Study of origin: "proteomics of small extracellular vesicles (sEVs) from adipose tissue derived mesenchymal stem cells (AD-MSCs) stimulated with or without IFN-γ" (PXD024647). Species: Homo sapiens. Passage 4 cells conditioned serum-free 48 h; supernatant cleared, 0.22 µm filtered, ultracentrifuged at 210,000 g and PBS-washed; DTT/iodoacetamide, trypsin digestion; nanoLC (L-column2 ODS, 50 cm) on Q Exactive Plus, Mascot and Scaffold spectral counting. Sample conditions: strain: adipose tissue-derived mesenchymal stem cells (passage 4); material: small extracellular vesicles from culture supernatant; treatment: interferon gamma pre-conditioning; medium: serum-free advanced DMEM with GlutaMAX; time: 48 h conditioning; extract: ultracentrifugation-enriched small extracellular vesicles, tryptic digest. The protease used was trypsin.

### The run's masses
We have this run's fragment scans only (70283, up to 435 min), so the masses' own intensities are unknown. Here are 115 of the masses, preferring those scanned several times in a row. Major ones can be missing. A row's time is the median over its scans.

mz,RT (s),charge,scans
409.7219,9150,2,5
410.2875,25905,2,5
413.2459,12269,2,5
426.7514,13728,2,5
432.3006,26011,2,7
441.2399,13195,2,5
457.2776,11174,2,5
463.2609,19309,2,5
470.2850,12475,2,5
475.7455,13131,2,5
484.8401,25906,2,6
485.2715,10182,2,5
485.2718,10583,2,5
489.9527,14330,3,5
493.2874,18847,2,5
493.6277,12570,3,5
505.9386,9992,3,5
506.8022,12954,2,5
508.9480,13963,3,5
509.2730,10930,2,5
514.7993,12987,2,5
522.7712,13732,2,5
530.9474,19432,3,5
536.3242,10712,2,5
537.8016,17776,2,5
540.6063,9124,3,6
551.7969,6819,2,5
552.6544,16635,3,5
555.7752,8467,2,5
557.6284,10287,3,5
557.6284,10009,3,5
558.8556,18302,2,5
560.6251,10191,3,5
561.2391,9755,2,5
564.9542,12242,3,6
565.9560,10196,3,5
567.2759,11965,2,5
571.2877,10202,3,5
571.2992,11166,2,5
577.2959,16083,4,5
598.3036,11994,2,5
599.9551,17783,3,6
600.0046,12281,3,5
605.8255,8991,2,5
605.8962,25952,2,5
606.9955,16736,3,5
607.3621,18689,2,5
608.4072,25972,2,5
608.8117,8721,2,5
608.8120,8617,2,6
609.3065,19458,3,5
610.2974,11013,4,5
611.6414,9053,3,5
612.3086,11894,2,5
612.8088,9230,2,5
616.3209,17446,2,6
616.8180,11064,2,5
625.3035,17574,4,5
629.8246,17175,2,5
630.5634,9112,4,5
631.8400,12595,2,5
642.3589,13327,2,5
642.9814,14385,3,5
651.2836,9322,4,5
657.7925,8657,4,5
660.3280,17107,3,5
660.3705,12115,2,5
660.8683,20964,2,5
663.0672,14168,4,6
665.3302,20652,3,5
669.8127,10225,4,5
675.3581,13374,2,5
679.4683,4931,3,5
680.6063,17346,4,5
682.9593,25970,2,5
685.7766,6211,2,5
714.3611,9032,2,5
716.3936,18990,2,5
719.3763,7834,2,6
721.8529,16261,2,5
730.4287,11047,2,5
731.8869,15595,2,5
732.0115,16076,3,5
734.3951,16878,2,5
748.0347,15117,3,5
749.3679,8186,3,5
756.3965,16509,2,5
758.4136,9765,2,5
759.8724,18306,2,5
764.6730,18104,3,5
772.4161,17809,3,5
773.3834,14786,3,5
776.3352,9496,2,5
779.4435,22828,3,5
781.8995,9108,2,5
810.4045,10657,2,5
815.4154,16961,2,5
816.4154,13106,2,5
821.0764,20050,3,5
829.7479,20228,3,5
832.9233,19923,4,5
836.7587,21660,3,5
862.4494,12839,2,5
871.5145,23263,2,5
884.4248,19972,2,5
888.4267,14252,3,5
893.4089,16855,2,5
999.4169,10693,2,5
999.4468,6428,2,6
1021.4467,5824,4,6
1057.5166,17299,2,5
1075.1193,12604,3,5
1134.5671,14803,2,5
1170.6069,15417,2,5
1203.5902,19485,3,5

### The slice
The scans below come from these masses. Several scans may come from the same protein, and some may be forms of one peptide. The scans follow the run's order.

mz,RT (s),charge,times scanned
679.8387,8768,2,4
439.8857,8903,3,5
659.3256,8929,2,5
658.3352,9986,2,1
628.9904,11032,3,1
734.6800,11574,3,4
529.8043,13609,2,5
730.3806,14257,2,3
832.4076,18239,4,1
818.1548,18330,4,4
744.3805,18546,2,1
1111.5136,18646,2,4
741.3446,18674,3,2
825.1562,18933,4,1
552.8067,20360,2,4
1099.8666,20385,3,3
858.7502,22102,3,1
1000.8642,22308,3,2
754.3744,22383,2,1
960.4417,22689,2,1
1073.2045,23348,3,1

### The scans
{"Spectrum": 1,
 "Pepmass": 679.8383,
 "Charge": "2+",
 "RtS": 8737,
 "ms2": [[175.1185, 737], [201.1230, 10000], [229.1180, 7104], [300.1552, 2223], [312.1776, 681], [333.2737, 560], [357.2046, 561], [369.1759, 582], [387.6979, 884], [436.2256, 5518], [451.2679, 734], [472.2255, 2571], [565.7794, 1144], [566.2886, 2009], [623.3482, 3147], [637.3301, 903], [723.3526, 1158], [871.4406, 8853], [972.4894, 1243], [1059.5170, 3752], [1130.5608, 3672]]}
Ranking:
- DIASTPHE[+57.0215]LYR, 65%
- DIASTPH[+57.0215]ELYR, 5%
Too few site-determining ions to place the modification firmly.
Annotated peaks for the first candidate:
y1 175.12
a2 201.12
b2 229.12
b3 300.16
b4-H2O 369.18
y5^2 387.70
y6^2 436.23
y3 451.27
y9^2 565.78
y4 637.33
y6 871.44
y7 972.49
y8 1059.52
y9 1130.56

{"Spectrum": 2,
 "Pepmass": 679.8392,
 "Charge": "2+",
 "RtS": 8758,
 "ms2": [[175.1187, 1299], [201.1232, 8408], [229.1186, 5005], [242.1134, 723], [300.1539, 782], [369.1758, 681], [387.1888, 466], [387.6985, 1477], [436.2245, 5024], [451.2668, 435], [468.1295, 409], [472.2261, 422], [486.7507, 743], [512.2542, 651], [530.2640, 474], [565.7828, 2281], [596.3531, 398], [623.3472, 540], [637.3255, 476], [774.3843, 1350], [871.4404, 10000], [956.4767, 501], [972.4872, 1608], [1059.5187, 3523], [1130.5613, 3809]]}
Ranking:
- DIASTPHE[+57.0215]LYR, 65%
- DIASTPH[+57.0215]ELYR, 10%
Too few site-determining ions to place the modification firmly.
Annotated peaks for the first candidate:
y1 175.12
a2 201.12
b2 229.12
b3 300.15
b4-H2O 369.18
b4 387.19
y5^2 387.70
y6^2 436.22
y3 451.27
y7^2 486.75
y8^2 530.26
y9^2 565.78
y4 637.33
y5 774.38
y6 871.44
y7 972.49
y8 1059.52
y9 1130.56

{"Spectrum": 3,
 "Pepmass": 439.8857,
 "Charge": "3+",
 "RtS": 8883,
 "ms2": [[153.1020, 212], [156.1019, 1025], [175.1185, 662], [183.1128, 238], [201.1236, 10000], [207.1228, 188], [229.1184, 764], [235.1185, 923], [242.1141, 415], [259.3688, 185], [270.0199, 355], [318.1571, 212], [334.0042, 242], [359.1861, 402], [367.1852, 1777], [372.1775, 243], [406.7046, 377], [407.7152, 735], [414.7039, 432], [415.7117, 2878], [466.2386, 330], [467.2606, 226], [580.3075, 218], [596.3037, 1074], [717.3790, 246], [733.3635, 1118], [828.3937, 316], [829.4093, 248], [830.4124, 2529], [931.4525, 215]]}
Ranking:
- DIASTPH[+15.9949]ELYR, 25%
- DIASTP[+15.9949]HELYR, 5%
Too few site-determining ions to place the modification firmly.
Annotated peaks for the first candidate:
y1 175.12
a2 201.12
b2 229.12
y5^2 367.19
y6-H2O^2 406.70
y6^2 415.71
y7^2 466.24
y4 580.31
y5 733.36
y6 830.41
y7 931.45

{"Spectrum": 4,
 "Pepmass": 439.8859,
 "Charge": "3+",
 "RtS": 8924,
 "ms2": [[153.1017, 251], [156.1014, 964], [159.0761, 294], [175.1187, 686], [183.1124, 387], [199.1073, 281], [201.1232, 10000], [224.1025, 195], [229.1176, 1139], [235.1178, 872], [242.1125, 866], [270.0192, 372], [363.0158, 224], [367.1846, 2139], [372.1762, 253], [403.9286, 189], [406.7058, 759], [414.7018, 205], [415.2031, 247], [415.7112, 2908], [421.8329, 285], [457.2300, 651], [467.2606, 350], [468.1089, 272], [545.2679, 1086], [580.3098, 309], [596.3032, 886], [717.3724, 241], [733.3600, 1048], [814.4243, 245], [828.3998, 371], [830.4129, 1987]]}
Ranking: no confident match

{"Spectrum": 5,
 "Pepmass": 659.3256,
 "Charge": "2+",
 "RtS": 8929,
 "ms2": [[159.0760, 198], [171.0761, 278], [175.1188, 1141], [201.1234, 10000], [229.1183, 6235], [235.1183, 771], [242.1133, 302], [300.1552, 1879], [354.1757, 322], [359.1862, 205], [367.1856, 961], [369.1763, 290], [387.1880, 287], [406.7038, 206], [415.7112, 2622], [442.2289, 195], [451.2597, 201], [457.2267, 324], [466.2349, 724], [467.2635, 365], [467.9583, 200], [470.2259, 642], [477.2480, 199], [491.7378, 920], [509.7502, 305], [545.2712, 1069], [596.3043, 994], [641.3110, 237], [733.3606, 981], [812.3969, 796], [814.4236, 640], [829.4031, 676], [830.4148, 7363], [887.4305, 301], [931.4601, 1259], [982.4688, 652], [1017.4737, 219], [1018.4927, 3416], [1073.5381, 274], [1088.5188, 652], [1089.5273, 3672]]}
Ranking: none found

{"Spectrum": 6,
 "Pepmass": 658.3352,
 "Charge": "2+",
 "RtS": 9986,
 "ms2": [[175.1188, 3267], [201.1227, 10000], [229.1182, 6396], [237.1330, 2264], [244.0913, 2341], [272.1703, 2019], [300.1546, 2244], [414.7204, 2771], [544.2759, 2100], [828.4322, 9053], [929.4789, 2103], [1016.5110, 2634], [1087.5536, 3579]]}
Ranking:
- DIASTPHE[+14.0157]LYR, 85%
Annotated peaks:
y1 175.12
a2 201.12
b2 229.12
b3 300.15
y6^2 414.72
y9^2 544.28
y6 828.43
y7 929.48
y8 1016.51
y9 1087.55

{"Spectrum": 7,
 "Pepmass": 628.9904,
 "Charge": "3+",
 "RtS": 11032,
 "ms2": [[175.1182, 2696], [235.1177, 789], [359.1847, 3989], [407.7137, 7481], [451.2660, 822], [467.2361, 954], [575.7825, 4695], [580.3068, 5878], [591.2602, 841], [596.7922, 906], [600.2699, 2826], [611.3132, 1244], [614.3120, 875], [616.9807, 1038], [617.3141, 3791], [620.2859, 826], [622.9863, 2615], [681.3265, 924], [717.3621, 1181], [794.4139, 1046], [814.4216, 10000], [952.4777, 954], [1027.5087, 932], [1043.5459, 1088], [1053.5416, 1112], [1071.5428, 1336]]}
Ranking:
- EQGLRDIASTPHELYR, 90%
Annotated peaks:
y1 175.12
internal-PH 235.12
y5^2 359.18
y6^2 407.71
y3 451.27
y4 580.31
precursor-H2O^3 622.99
b6-H2O 681.33
y5 717.36
b7-H2O 794.41
y6 814.42
b9-H2O 952.48
a10 1043.55
b10-H2O 1053.54
b10 1071.54

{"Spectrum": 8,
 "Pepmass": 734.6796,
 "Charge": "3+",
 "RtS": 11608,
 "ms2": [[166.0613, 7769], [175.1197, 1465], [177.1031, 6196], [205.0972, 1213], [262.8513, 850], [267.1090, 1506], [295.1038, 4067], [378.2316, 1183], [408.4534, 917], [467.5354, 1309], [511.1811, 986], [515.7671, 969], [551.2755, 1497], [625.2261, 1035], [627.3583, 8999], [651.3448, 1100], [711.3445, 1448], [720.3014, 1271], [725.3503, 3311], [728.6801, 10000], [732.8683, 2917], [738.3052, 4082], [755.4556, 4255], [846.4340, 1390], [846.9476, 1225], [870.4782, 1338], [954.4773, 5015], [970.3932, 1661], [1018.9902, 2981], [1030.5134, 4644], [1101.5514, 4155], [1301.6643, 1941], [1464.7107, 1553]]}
Ranking:
- [+27.9949]-HESENLYSIAC[+57.0215]DKPQQVR, 80%
Annotated peaks:
b1 166.06
y1 175.12
a2 267.11
b2 295.10
y6^2 378.23
b4 511.18
y8^2 515.77
y9^2 551.28
b5 625.23
y5 627.36
y11^2 651.34
b6-H2O 720.30
precursor-H2O^3 728.68
y12^2 732.87
b6 738.31
y6 755.46
y14^2 846.43
y7 870.48
y16^2 954.48
b8-H2O 970.39
y17^2 1018.99
y8 1030.51
y9 1101.55
y11 1301.66
y12 1464.71

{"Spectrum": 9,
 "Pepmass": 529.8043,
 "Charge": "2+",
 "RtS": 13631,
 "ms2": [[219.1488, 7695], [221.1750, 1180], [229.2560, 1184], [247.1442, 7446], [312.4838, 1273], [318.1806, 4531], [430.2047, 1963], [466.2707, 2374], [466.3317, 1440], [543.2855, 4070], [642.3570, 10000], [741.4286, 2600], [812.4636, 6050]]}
Ranking:
- VFAVVITD[-18.0106]GR, 50%
- VFAVVIT[-18.0106]DGR, 40%
Too few site-determining ions to place the modification firmly.
Annotated peaks for the first candidate:
a2 219.15
b2 247.14
b3 318.18
y4 430.20
y5 543.29
y6 642.36
y7 741.43
y8 812.46

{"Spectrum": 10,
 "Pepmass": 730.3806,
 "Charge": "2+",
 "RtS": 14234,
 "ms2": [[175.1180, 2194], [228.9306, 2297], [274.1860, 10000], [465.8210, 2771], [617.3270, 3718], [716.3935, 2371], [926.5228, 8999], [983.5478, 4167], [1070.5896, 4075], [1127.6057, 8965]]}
Ranking:
- FGQGSGPIVLDDVR, 99%
Annotated peaks:
y1 175.12
y2 274.19
y5 617.33
y6 716.39
y8 926.52
y9 983.55
y10 1070.59
y11 1127.61

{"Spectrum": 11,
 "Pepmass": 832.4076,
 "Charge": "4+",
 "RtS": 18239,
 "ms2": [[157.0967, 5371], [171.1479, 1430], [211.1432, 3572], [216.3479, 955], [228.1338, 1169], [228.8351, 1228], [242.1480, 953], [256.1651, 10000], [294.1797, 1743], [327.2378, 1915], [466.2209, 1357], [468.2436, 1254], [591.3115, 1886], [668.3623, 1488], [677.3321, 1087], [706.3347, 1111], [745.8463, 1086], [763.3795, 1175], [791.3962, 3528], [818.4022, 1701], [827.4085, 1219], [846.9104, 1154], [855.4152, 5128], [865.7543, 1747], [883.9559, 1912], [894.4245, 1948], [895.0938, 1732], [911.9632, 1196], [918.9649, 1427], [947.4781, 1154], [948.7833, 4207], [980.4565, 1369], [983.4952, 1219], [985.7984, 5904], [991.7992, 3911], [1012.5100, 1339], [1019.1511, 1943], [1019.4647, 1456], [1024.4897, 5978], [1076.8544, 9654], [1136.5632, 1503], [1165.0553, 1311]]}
Ranking:
- VGVVQYSHEGTFEAIQLDD[+57.0215]ERIDSLSSFK, 25%
Annotated peaks:
b2 157.10
internal-VQ 228.13
internal-IQ 242.15
b3 256.17
y2 294.18
y4 468.24
y10^2 591.31
y6 668.36
y11^2 677.33
y13^2 791.40
y14-NH3^2 846.91
y14^2 855.42
y23^3 894.42
y15^2 911.96
y16^2 947.48
y24^3 948.78
y26^3 1024.49

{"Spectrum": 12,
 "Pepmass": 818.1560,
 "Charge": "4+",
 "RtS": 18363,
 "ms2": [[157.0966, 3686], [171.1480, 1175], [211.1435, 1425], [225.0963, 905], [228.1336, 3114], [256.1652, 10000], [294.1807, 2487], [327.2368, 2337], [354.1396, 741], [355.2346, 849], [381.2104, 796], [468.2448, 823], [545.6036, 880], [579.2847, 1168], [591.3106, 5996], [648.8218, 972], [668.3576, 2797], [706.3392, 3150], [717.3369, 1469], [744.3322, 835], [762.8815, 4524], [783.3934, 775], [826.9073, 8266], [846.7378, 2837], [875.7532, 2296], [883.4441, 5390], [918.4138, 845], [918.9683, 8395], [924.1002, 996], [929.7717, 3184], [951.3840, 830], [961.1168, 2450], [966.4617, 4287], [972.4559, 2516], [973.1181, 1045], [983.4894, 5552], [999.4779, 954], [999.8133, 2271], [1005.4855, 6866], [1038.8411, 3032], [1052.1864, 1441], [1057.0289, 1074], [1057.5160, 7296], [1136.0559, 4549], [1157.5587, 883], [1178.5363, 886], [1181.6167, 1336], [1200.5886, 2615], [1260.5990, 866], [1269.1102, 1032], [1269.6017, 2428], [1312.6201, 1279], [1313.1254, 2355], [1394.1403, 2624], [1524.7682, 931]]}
Ranking:
- VGVVQYSHEGTFEAIQLDDERIDSLSSFK, 99%
Annotated peaks:
b2 157.10
internal-SH 225.10
internal-VQ 228.13
b3 256.17
y2 294.18
a4 327.24
internal-SHE 354.14
b4 355.23
y3 381.21
y4 468.24
b11^2 579.28
y10^2 591.31
y11^2 648.82
y6 668.36
y12^2 706.34
b13^2 717.34
b14-NH3^2 744.33
y13^2 762.88
y7 783.39
y14^2 826.91
y15^2 883.44
y16^2 918.97
y24^3 929.77
y25^3 972.46
y17^2 983.49
b9 999.48
y26^3 1005.49
y18^2 1057.03
y28^3 1057.52
y20^2 1136.06
b11 1157.56
y10 1181.62
y21^2 1200.59
y22-NH3^2 1260.60
y22^2 1269.11
y22^2 iso1 1269.60
y23^2 1312.62
y23^2 iso1 1313.13
y24^2 1394.14
y13 1524.77

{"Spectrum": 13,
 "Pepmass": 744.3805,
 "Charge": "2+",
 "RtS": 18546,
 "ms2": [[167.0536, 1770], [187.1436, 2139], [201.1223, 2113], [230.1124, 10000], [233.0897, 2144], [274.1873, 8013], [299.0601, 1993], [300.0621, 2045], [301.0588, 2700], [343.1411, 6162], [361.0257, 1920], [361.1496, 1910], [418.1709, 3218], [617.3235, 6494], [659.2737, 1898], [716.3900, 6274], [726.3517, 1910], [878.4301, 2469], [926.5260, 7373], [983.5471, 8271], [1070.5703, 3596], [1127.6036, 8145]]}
Against scan 10, the neutral mass is about 28.00 Da heavier. The peaks in common include that scan's y2, y5, y6, y8, y9, y10 and y11.
Ranking:
- [+27.9949]-FGQGSGPIVLDDVR, 90%
Annotated peaks:
b2 233.09
y2 274.19
b3-H2O 343.14
b3 361.15
b4 418.17
y5 617.32
b7 659.27
y6 716.39
y8 926.53
y9 983.55
y10 1070.57
y11 1127.60

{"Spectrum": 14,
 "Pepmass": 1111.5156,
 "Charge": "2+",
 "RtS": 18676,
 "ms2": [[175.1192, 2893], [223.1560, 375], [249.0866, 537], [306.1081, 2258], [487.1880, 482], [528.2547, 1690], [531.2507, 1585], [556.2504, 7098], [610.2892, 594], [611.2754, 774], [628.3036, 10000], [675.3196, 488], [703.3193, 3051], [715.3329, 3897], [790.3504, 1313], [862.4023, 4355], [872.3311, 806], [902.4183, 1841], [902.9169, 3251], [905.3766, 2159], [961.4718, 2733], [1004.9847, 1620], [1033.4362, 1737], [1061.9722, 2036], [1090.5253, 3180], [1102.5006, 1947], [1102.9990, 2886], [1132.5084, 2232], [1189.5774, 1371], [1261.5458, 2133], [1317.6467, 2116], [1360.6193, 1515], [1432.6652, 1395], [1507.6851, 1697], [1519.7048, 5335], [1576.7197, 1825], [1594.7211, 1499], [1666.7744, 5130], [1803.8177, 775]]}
Ranking:
- [+27.9949]-YGGLHFSDQVEVFSPPGSDR, 85%
Annotated peaks:
y1 175.12
b2 249.09
b3 306.11
a5 528.25
y5 531.25
b5 556.25
y6-H2O 610.29
y6-NH3 611.28
y6 628.30
a6 675.32
b6 703.32
y7 715.33
b7 790.35
y8 862.40
y16^2 902.42
y16^2 iso1 902.92
b8 905.38
y9 961.47
b9 1033.44
y10 1090.53
precursor-H2O^2 1102.50
precursor-NH3^2 1103.00
b10 1132.51
y11 1189.58
b11 1261.55
y12 1317.65
b12 1360.62
y13 1432.67
b13 1507.69
y14 1519.70
b14-H2O 1576.72
b14 1594.72
y15 1666.77
y16 1803.82

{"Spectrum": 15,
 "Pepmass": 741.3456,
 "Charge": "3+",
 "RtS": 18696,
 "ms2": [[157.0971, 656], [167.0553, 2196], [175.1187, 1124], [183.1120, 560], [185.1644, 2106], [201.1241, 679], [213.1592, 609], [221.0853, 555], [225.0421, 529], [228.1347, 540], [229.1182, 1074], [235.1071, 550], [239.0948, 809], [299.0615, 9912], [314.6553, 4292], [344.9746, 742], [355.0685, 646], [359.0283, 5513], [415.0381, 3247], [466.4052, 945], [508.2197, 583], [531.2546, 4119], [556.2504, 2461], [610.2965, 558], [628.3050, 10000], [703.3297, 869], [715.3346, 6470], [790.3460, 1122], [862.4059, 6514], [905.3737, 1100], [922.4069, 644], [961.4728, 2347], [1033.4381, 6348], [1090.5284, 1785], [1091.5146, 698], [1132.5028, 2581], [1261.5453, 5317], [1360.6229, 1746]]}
Same neutral mass as scan 14, at another charge and at about the same time. The peaks in common include scan 14's b12, y1, y5, y6, y7, y8, y9 and y10.
Ranking:
- [+27.9949]-YGGLHFSDQVEVFSPPGSDR, 75%
Annotated peaks:
y1 175.12
internal-VE-CO 201.12
internal-QV 228.13
internal-VE 229.12
internal-FS 235.11
y6^2 314.66
b9-H2O^2 508.22
y5 531.25
b5 556.25
y6-H2O 610.30
y6 628.31
y7 715.33
b7 790.35
y8 862.41
b8 905.37
y9 961.47
b9 1033.44
y10 1090.53
b10 1132.50
b11 1261.55
b12 1360.62

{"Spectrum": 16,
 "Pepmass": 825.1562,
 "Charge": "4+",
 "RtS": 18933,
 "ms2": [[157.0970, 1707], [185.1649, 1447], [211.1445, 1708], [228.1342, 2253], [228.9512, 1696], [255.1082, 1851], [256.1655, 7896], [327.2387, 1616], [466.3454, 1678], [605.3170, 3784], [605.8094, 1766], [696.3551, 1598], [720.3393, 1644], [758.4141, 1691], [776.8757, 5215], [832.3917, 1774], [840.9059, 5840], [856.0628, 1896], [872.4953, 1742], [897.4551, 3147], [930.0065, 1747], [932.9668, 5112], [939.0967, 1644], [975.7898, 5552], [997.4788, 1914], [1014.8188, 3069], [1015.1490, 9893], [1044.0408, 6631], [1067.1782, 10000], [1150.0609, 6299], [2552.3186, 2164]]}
Ranking:
- VGVVQYSHEGTFEAIQLDDERIDS[+27.9949]LSSFK, 15%
- VGVVQYSHEGTFEAIQLDDERIDSLS[+27.9949]SFK, 15%
- VGVVQYSHEGTFEAIQLDDERIDSLSS[+27.9949]FK, 15%
Too few site-determining ions to place the modification firmly.
Annotated peaks for the first candidate:
b2 157.10
internal-VQ 228.13
b3 256.17
y10^2 605.32
y6 696.36
y12^2 720.34
y13^2 776.88
y14-NH3^2 832.39
y14^2 840.91
y15^2 897.46
y16^2 932.97
y24^3 939.10
y17^2 997.48
y26^3 1014.82
y26^3 iso1 1015.15
y20^2 1150.06

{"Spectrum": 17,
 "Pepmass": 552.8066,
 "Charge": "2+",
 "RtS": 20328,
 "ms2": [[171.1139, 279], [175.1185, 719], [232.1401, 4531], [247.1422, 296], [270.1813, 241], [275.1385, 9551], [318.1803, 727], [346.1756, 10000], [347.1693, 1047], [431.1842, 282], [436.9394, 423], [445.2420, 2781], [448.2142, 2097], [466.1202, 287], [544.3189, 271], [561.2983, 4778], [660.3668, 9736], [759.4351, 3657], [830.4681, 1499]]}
Ranking:
- [+27.9949]-VFAVVITDGR, 90%
Annotated peaks:
internal-AV 171.11
y1 175.12
y2 232.14
a2 247.14
internal-AVV 270.18
b2 275.14
a3 318.18
b3 346.18
y3 347.17
y4-NH3 431.18
b4 445.24
y4 448.21
y5 561.30
y6 660.37
y7 759.44
y8 830.47

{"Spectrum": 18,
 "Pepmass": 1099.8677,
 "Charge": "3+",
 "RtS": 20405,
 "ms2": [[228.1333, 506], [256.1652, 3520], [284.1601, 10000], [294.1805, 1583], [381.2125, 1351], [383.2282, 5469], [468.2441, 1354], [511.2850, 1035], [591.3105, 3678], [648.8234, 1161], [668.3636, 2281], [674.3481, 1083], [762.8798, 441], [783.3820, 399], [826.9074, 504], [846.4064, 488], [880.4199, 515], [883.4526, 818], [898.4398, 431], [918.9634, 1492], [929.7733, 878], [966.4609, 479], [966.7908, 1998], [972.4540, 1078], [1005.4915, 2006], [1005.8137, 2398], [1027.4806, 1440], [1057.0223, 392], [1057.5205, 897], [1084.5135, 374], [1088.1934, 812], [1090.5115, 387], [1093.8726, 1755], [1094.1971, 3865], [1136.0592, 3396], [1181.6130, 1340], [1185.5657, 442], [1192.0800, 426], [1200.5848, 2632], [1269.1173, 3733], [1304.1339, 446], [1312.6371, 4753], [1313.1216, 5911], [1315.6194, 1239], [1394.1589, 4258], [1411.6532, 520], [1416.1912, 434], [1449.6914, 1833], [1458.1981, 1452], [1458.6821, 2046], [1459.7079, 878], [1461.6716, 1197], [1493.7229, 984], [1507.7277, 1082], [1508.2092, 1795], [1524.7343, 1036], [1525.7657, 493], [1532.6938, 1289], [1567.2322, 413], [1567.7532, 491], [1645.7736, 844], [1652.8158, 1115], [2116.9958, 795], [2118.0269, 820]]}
Against scan 12, this peptide measures about 27.99 Da heavier. The peaks in common include scan 12's y15^2, y16^2, y18^2, y20^2, y21^2, y22^2, y23^2 and y24^2. Moved by the same mass: that scan's b3 to 284.16, b4 to 383.23, b9 to 1027.48, b11 to 1185.57.
Ranking:
- [+27.9949]-VGVVQYSHEGTFEAIQLDDERIDSLSSFK, 75%
Annotated peaks:
internal-VQ 228.13
a3 256.17
b3 284.16
y2 294.18
y3 381.21
b4 383.23
y4 468.24
b5 511.29
y10^2 591.31
y11^2 648.82
y6 668.36
b6 674.35
y13^2 762.88
y7 783.38
y14^2 826.91
b8-H2O 880.42
y15^2 883.45
b8 898.44
y16^2 918.96
b9 1027.48
y18^2 1057.02
y18^2 iso1 1057.52
b10 1084.51
precursor-H2O^3 1093.87
precursor-NH3^3 1094.20
y20^2 1136.06
y10 1181.61
b11 1185.57
y21-NH3^2 1192.08
y21^2 1200.58
y22^2 1269.12
y23-NH3^2 1304.13
y23^2 1312.64
b23^2 1315.62
y24^2 1394.16
y12 1411.65
y25-NH3^2 1449.69
y25^2 1458.20
b13 1461.67
b27-H2O^2 1493.72
y26^2 1507.73
y13 1524.73
b14 1532.69
b28-H2O^2 1567.23
b28-NH3^2 1567.75
b15 1645.77
y14 1652.82
b19 2117.00

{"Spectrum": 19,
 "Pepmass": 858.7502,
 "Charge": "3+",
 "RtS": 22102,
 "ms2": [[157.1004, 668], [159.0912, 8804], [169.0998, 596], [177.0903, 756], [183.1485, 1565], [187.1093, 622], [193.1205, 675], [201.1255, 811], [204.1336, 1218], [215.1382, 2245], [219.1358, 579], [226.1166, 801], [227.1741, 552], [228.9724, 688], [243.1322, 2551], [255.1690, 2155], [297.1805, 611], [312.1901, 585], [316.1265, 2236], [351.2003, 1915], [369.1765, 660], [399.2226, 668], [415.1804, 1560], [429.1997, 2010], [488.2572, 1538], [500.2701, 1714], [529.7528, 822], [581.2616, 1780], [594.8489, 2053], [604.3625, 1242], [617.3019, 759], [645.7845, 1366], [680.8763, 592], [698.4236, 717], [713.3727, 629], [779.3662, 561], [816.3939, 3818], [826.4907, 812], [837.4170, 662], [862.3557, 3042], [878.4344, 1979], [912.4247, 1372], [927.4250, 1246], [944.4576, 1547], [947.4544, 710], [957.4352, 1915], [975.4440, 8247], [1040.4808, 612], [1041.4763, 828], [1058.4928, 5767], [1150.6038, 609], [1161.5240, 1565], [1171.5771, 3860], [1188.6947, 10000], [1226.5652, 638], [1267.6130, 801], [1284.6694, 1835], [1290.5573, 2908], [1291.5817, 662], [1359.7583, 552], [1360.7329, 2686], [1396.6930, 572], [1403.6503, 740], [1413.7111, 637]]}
Ranking:
- S[+27.9949]M[+15.9949]GGKEDLIWELLNQAQEHFGK, 45%
- [+27.9949]-SM[+15.9949]GGKEDLIWELLNQAQEHFGK, 25%
Too few site-determining ions to place the modification firmly.
Annotated peaks for the first candidate:
immonium W 159.09
y2-NH3 187.11
y2 204.13
internal-EL-CO 215.14
internal-LI 227.17
internal-EL 243.13
internal-WE 316.13
y3 351.20
y4 488.26
y9^2 529.75
b10^2 581.26
y5 617.30
b11^2 645.78
y7 816.39
precursor-CH4SO^3 837.42
b8 862.36
y8-NH3 927.43
y8 944.46
b9-H2O 957.44
b9 975.44
y9-H2O 1040.48
y9-NH3 1041.48
y9 1058.49
b10 1161.52
y10 1171.58
b11-CH4SO 1226.57
y11 1284.67
b11 1290.56
y12-NH3 1396.69
b12 1403.65
y12 1413.71

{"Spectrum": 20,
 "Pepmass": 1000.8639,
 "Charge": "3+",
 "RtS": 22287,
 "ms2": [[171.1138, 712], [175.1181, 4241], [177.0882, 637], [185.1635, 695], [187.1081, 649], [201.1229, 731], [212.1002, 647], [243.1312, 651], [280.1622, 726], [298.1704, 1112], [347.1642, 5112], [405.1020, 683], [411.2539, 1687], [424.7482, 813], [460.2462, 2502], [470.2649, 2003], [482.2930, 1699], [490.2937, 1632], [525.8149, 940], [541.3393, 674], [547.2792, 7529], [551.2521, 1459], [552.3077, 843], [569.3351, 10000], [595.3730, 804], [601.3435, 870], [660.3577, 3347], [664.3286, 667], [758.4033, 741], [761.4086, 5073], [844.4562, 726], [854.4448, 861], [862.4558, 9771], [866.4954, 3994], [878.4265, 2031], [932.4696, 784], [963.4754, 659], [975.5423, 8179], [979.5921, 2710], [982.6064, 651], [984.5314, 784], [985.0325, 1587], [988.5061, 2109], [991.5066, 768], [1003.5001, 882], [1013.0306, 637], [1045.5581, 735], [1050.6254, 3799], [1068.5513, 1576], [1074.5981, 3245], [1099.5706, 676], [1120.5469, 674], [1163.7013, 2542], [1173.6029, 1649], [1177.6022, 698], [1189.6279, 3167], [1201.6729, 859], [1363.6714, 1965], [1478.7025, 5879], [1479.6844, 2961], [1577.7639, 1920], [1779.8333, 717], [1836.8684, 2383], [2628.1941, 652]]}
Ranking: unidentified

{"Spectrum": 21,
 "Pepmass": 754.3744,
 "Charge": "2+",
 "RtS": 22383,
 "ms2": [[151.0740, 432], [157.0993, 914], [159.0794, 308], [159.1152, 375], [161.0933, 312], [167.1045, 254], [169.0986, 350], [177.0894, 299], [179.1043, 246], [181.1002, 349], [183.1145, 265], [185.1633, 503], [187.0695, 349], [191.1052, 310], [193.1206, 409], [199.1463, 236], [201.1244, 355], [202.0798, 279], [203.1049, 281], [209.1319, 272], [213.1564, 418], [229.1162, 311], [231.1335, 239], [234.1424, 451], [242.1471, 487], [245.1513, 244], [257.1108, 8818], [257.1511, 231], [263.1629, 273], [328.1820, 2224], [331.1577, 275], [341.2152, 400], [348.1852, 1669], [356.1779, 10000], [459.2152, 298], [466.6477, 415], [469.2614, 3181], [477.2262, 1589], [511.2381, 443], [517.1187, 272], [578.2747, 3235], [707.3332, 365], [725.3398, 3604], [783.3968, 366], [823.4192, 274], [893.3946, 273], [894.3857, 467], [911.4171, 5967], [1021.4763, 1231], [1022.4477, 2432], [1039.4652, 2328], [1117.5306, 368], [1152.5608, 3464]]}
Ranking:
- [+27.9949]-EVVLQWFTENSK, 90%
Annotated peaks:
internal-VL-CO 185.16
internal-NS 202.08
internal-VL 213.16
a2 229.12
y2 234.14
internal-LQ 242.15
b2 257.11
a3 328.18
y3-NH3 331.16
internal-VLQ 341.22
y3 348.19
b3 356.18
y4-H2O 459.22
b4 469.26
y4 477.23
y8-H2O^2 511.24
y5 578.27
y6-H2O 707.33
y6 725.34
b6 783.40
y7-NH3 894.39
y7 911.42
y8-NH3 1022.45
y8 1039.47
y9 1152.56

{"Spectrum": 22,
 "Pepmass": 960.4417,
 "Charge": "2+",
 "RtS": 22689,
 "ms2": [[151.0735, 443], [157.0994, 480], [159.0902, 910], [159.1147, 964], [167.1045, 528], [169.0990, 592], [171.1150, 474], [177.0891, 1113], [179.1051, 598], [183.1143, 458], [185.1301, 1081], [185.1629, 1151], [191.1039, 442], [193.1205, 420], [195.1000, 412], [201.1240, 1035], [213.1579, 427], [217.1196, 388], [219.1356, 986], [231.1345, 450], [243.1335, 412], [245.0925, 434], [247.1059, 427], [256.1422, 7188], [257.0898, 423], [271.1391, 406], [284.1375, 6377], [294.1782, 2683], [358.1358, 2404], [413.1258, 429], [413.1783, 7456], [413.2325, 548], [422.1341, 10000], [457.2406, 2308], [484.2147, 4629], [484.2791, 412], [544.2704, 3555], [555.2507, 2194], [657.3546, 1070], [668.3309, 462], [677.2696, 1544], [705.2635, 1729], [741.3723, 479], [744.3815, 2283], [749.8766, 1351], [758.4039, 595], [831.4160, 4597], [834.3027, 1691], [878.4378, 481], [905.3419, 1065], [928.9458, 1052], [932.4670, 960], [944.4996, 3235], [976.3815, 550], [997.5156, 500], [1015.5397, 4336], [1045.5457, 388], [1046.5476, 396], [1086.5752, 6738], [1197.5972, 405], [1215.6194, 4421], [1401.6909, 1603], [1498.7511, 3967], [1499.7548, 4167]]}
Ranking:
- [-17.0265]-QYM[+15.9949]PWEAALSSLSYFK, 90%
Annotated peaks:
immonium W 159.09
internal-M[+15.9949]P 245.09
a2 247.11
internal-PW-CO 256.14
b2-H2O 257.09
internal-PW 284.14
y2 294.18
b3-CH4SO 358.14
internal-PWE 413.18
b3 422.13
y3 457.24
internal-PWEA 484.21
y4 544.27
internal-PWEAA 555.25
y5 657.35
internal-PWEAAL 668.33
a5 677.27
b5 705.26
y6 744.38
y13^2 749.88
y7 831.42
b6 834.30
b7 905.34
y8 944.50
b8 976.38
y9 1015.54
y10 1086.58
y11-H2O 1197.60
y11 1215.62
y12 1401.69
y13 1498.75
y13 iso1 1499.75

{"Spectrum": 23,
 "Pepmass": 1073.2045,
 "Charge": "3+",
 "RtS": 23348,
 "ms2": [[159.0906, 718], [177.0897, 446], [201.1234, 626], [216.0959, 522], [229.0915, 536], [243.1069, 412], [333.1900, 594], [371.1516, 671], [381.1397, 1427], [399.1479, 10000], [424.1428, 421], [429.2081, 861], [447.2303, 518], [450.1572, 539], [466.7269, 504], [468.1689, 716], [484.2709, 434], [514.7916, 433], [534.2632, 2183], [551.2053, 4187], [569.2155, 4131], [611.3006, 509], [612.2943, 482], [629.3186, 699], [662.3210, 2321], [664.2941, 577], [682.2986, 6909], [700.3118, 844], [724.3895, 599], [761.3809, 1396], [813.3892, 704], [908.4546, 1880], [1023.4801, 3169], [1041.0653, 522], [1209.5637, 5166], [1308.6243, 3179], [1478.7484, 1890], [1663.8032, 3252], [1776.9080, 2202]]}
Ranking:
- [-17.0265]-QDATSTIISITNNVIGQGLVWDFVQSNWK, 90%
Annotated peaks:
immonium W 159.09
internal-IS 201.12
internal-TN 216.10
internal-NN 229.09
internal-GQG 243.11
y2 333.19
a4 371.15
b4-H2O 381.14
b4 399.15
internal-TNNV 429.21
y3 447.23
b5-H2O 468.17
y4 534.26
b6-H2O 569.22
y5 662.32
b7-H2O 682.30
b7 700.31
y6 761.38
b8 813.39
y7 908.45
y8 1023.48
y9 1209.56
y10 1308.62
y12 1478.75
y14 1663.80
y15 1776.91

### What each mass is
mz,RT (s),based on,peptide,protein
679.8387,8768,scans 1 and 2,DIASTPHE[+57.0215]LYR (uncertain),"COL6A2, if the peptide is right"
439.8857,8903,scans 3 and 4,DIASTPH[+15.9949]ELYR (only a guess),"COL6A2, if the peptide is right"
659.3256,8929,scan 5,unassigned,-
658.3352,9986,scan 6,DIASTPHE[+14.0157]LYR,COL6A2
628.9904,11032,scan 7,EQGLRDIASTPHELYR,COL6A2
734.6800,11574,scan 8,[+27.9949]-HESENLYSIAC[+57.0215]DKPQQVR (uncertain),"COL6A2, if the peptide is right"
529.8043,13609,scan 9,VFAVVITD[-18.0106]GR (site uncertain),COL6A2
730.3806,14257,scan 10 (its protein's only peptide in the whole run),FGQGSGPIVLDDVR,DMBT1 (rests on one peptide)
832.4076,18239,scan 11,VGVVQYSHEGTFEAIQLDD[+57.0215]ERIDSLSSFK (only a guess),"COL6A2, if the peptide is right"
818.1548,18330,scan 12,VGVVQYSHEGTFEAIQLDDERIDSLSSFK,COL6A2
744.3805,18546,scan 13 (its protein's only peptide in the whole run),[+27.9949]-FGQGSGPIVLDDVR,DMBT1 (rests on one peptide)
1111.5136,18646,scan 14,[+27.9949]-YGGLHFSDQVEVFSPPGSDR,COL6A2
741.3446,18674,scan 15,[+27.9949]-YGGLHFSDQVEVFSPPGSDR (uncertain),"COL6A2, if the peptide is right"
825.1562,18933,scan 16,VGVVQYSHEGTFEAIQLDDERIDS[+27.9949]LSSFK (only a guess),"COL6A2, if the peptide is right"
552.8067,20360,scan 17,[+27.9949]-VFAVVITDGR,COL6A2
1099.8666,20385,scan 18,[+27.9949]-VGVVQYSHEGTFEAIQLDDERIDSLSSFK (uncertain),"COL6A2, if the peptide is right"
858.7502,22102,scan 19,S[+27.9949]M[+15.9949]GGKEDLIWELLNQAQEHFGK (only a guess),"TF, if the peptide is right"
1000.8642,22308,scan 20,unassigned,-
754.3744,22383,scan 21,[+27.9949]-EVVLQWFTENSK,ANPEP
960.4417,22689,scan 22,[-17.0265]-QYM[+15.9949]PWEAALSSLSYFK,ANPEP
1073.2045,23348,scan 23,[-17.0265]-QDATSTIISITNNVIGQGLVWDFVQSNWK,ANPEP

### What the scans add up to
- Scans 6, 7, 9, 12, 14 and 17: 5 peptides of Collagen alpha-2(VI) chain (COL6A2, P12110). These scans cover residues 96-115, 198-213, 660-688 and 725-734 of its 1019 residues. Scans 1, 2, 3, 8, 11, 15, 16 and 18 may belong here too.
- Scans 21, 22 and 23: 3 peptides of Aminopeptidase N (ANPEP, P15144). These scans cover residues 691-706, 857-885 and 956-967 of its 967 residues.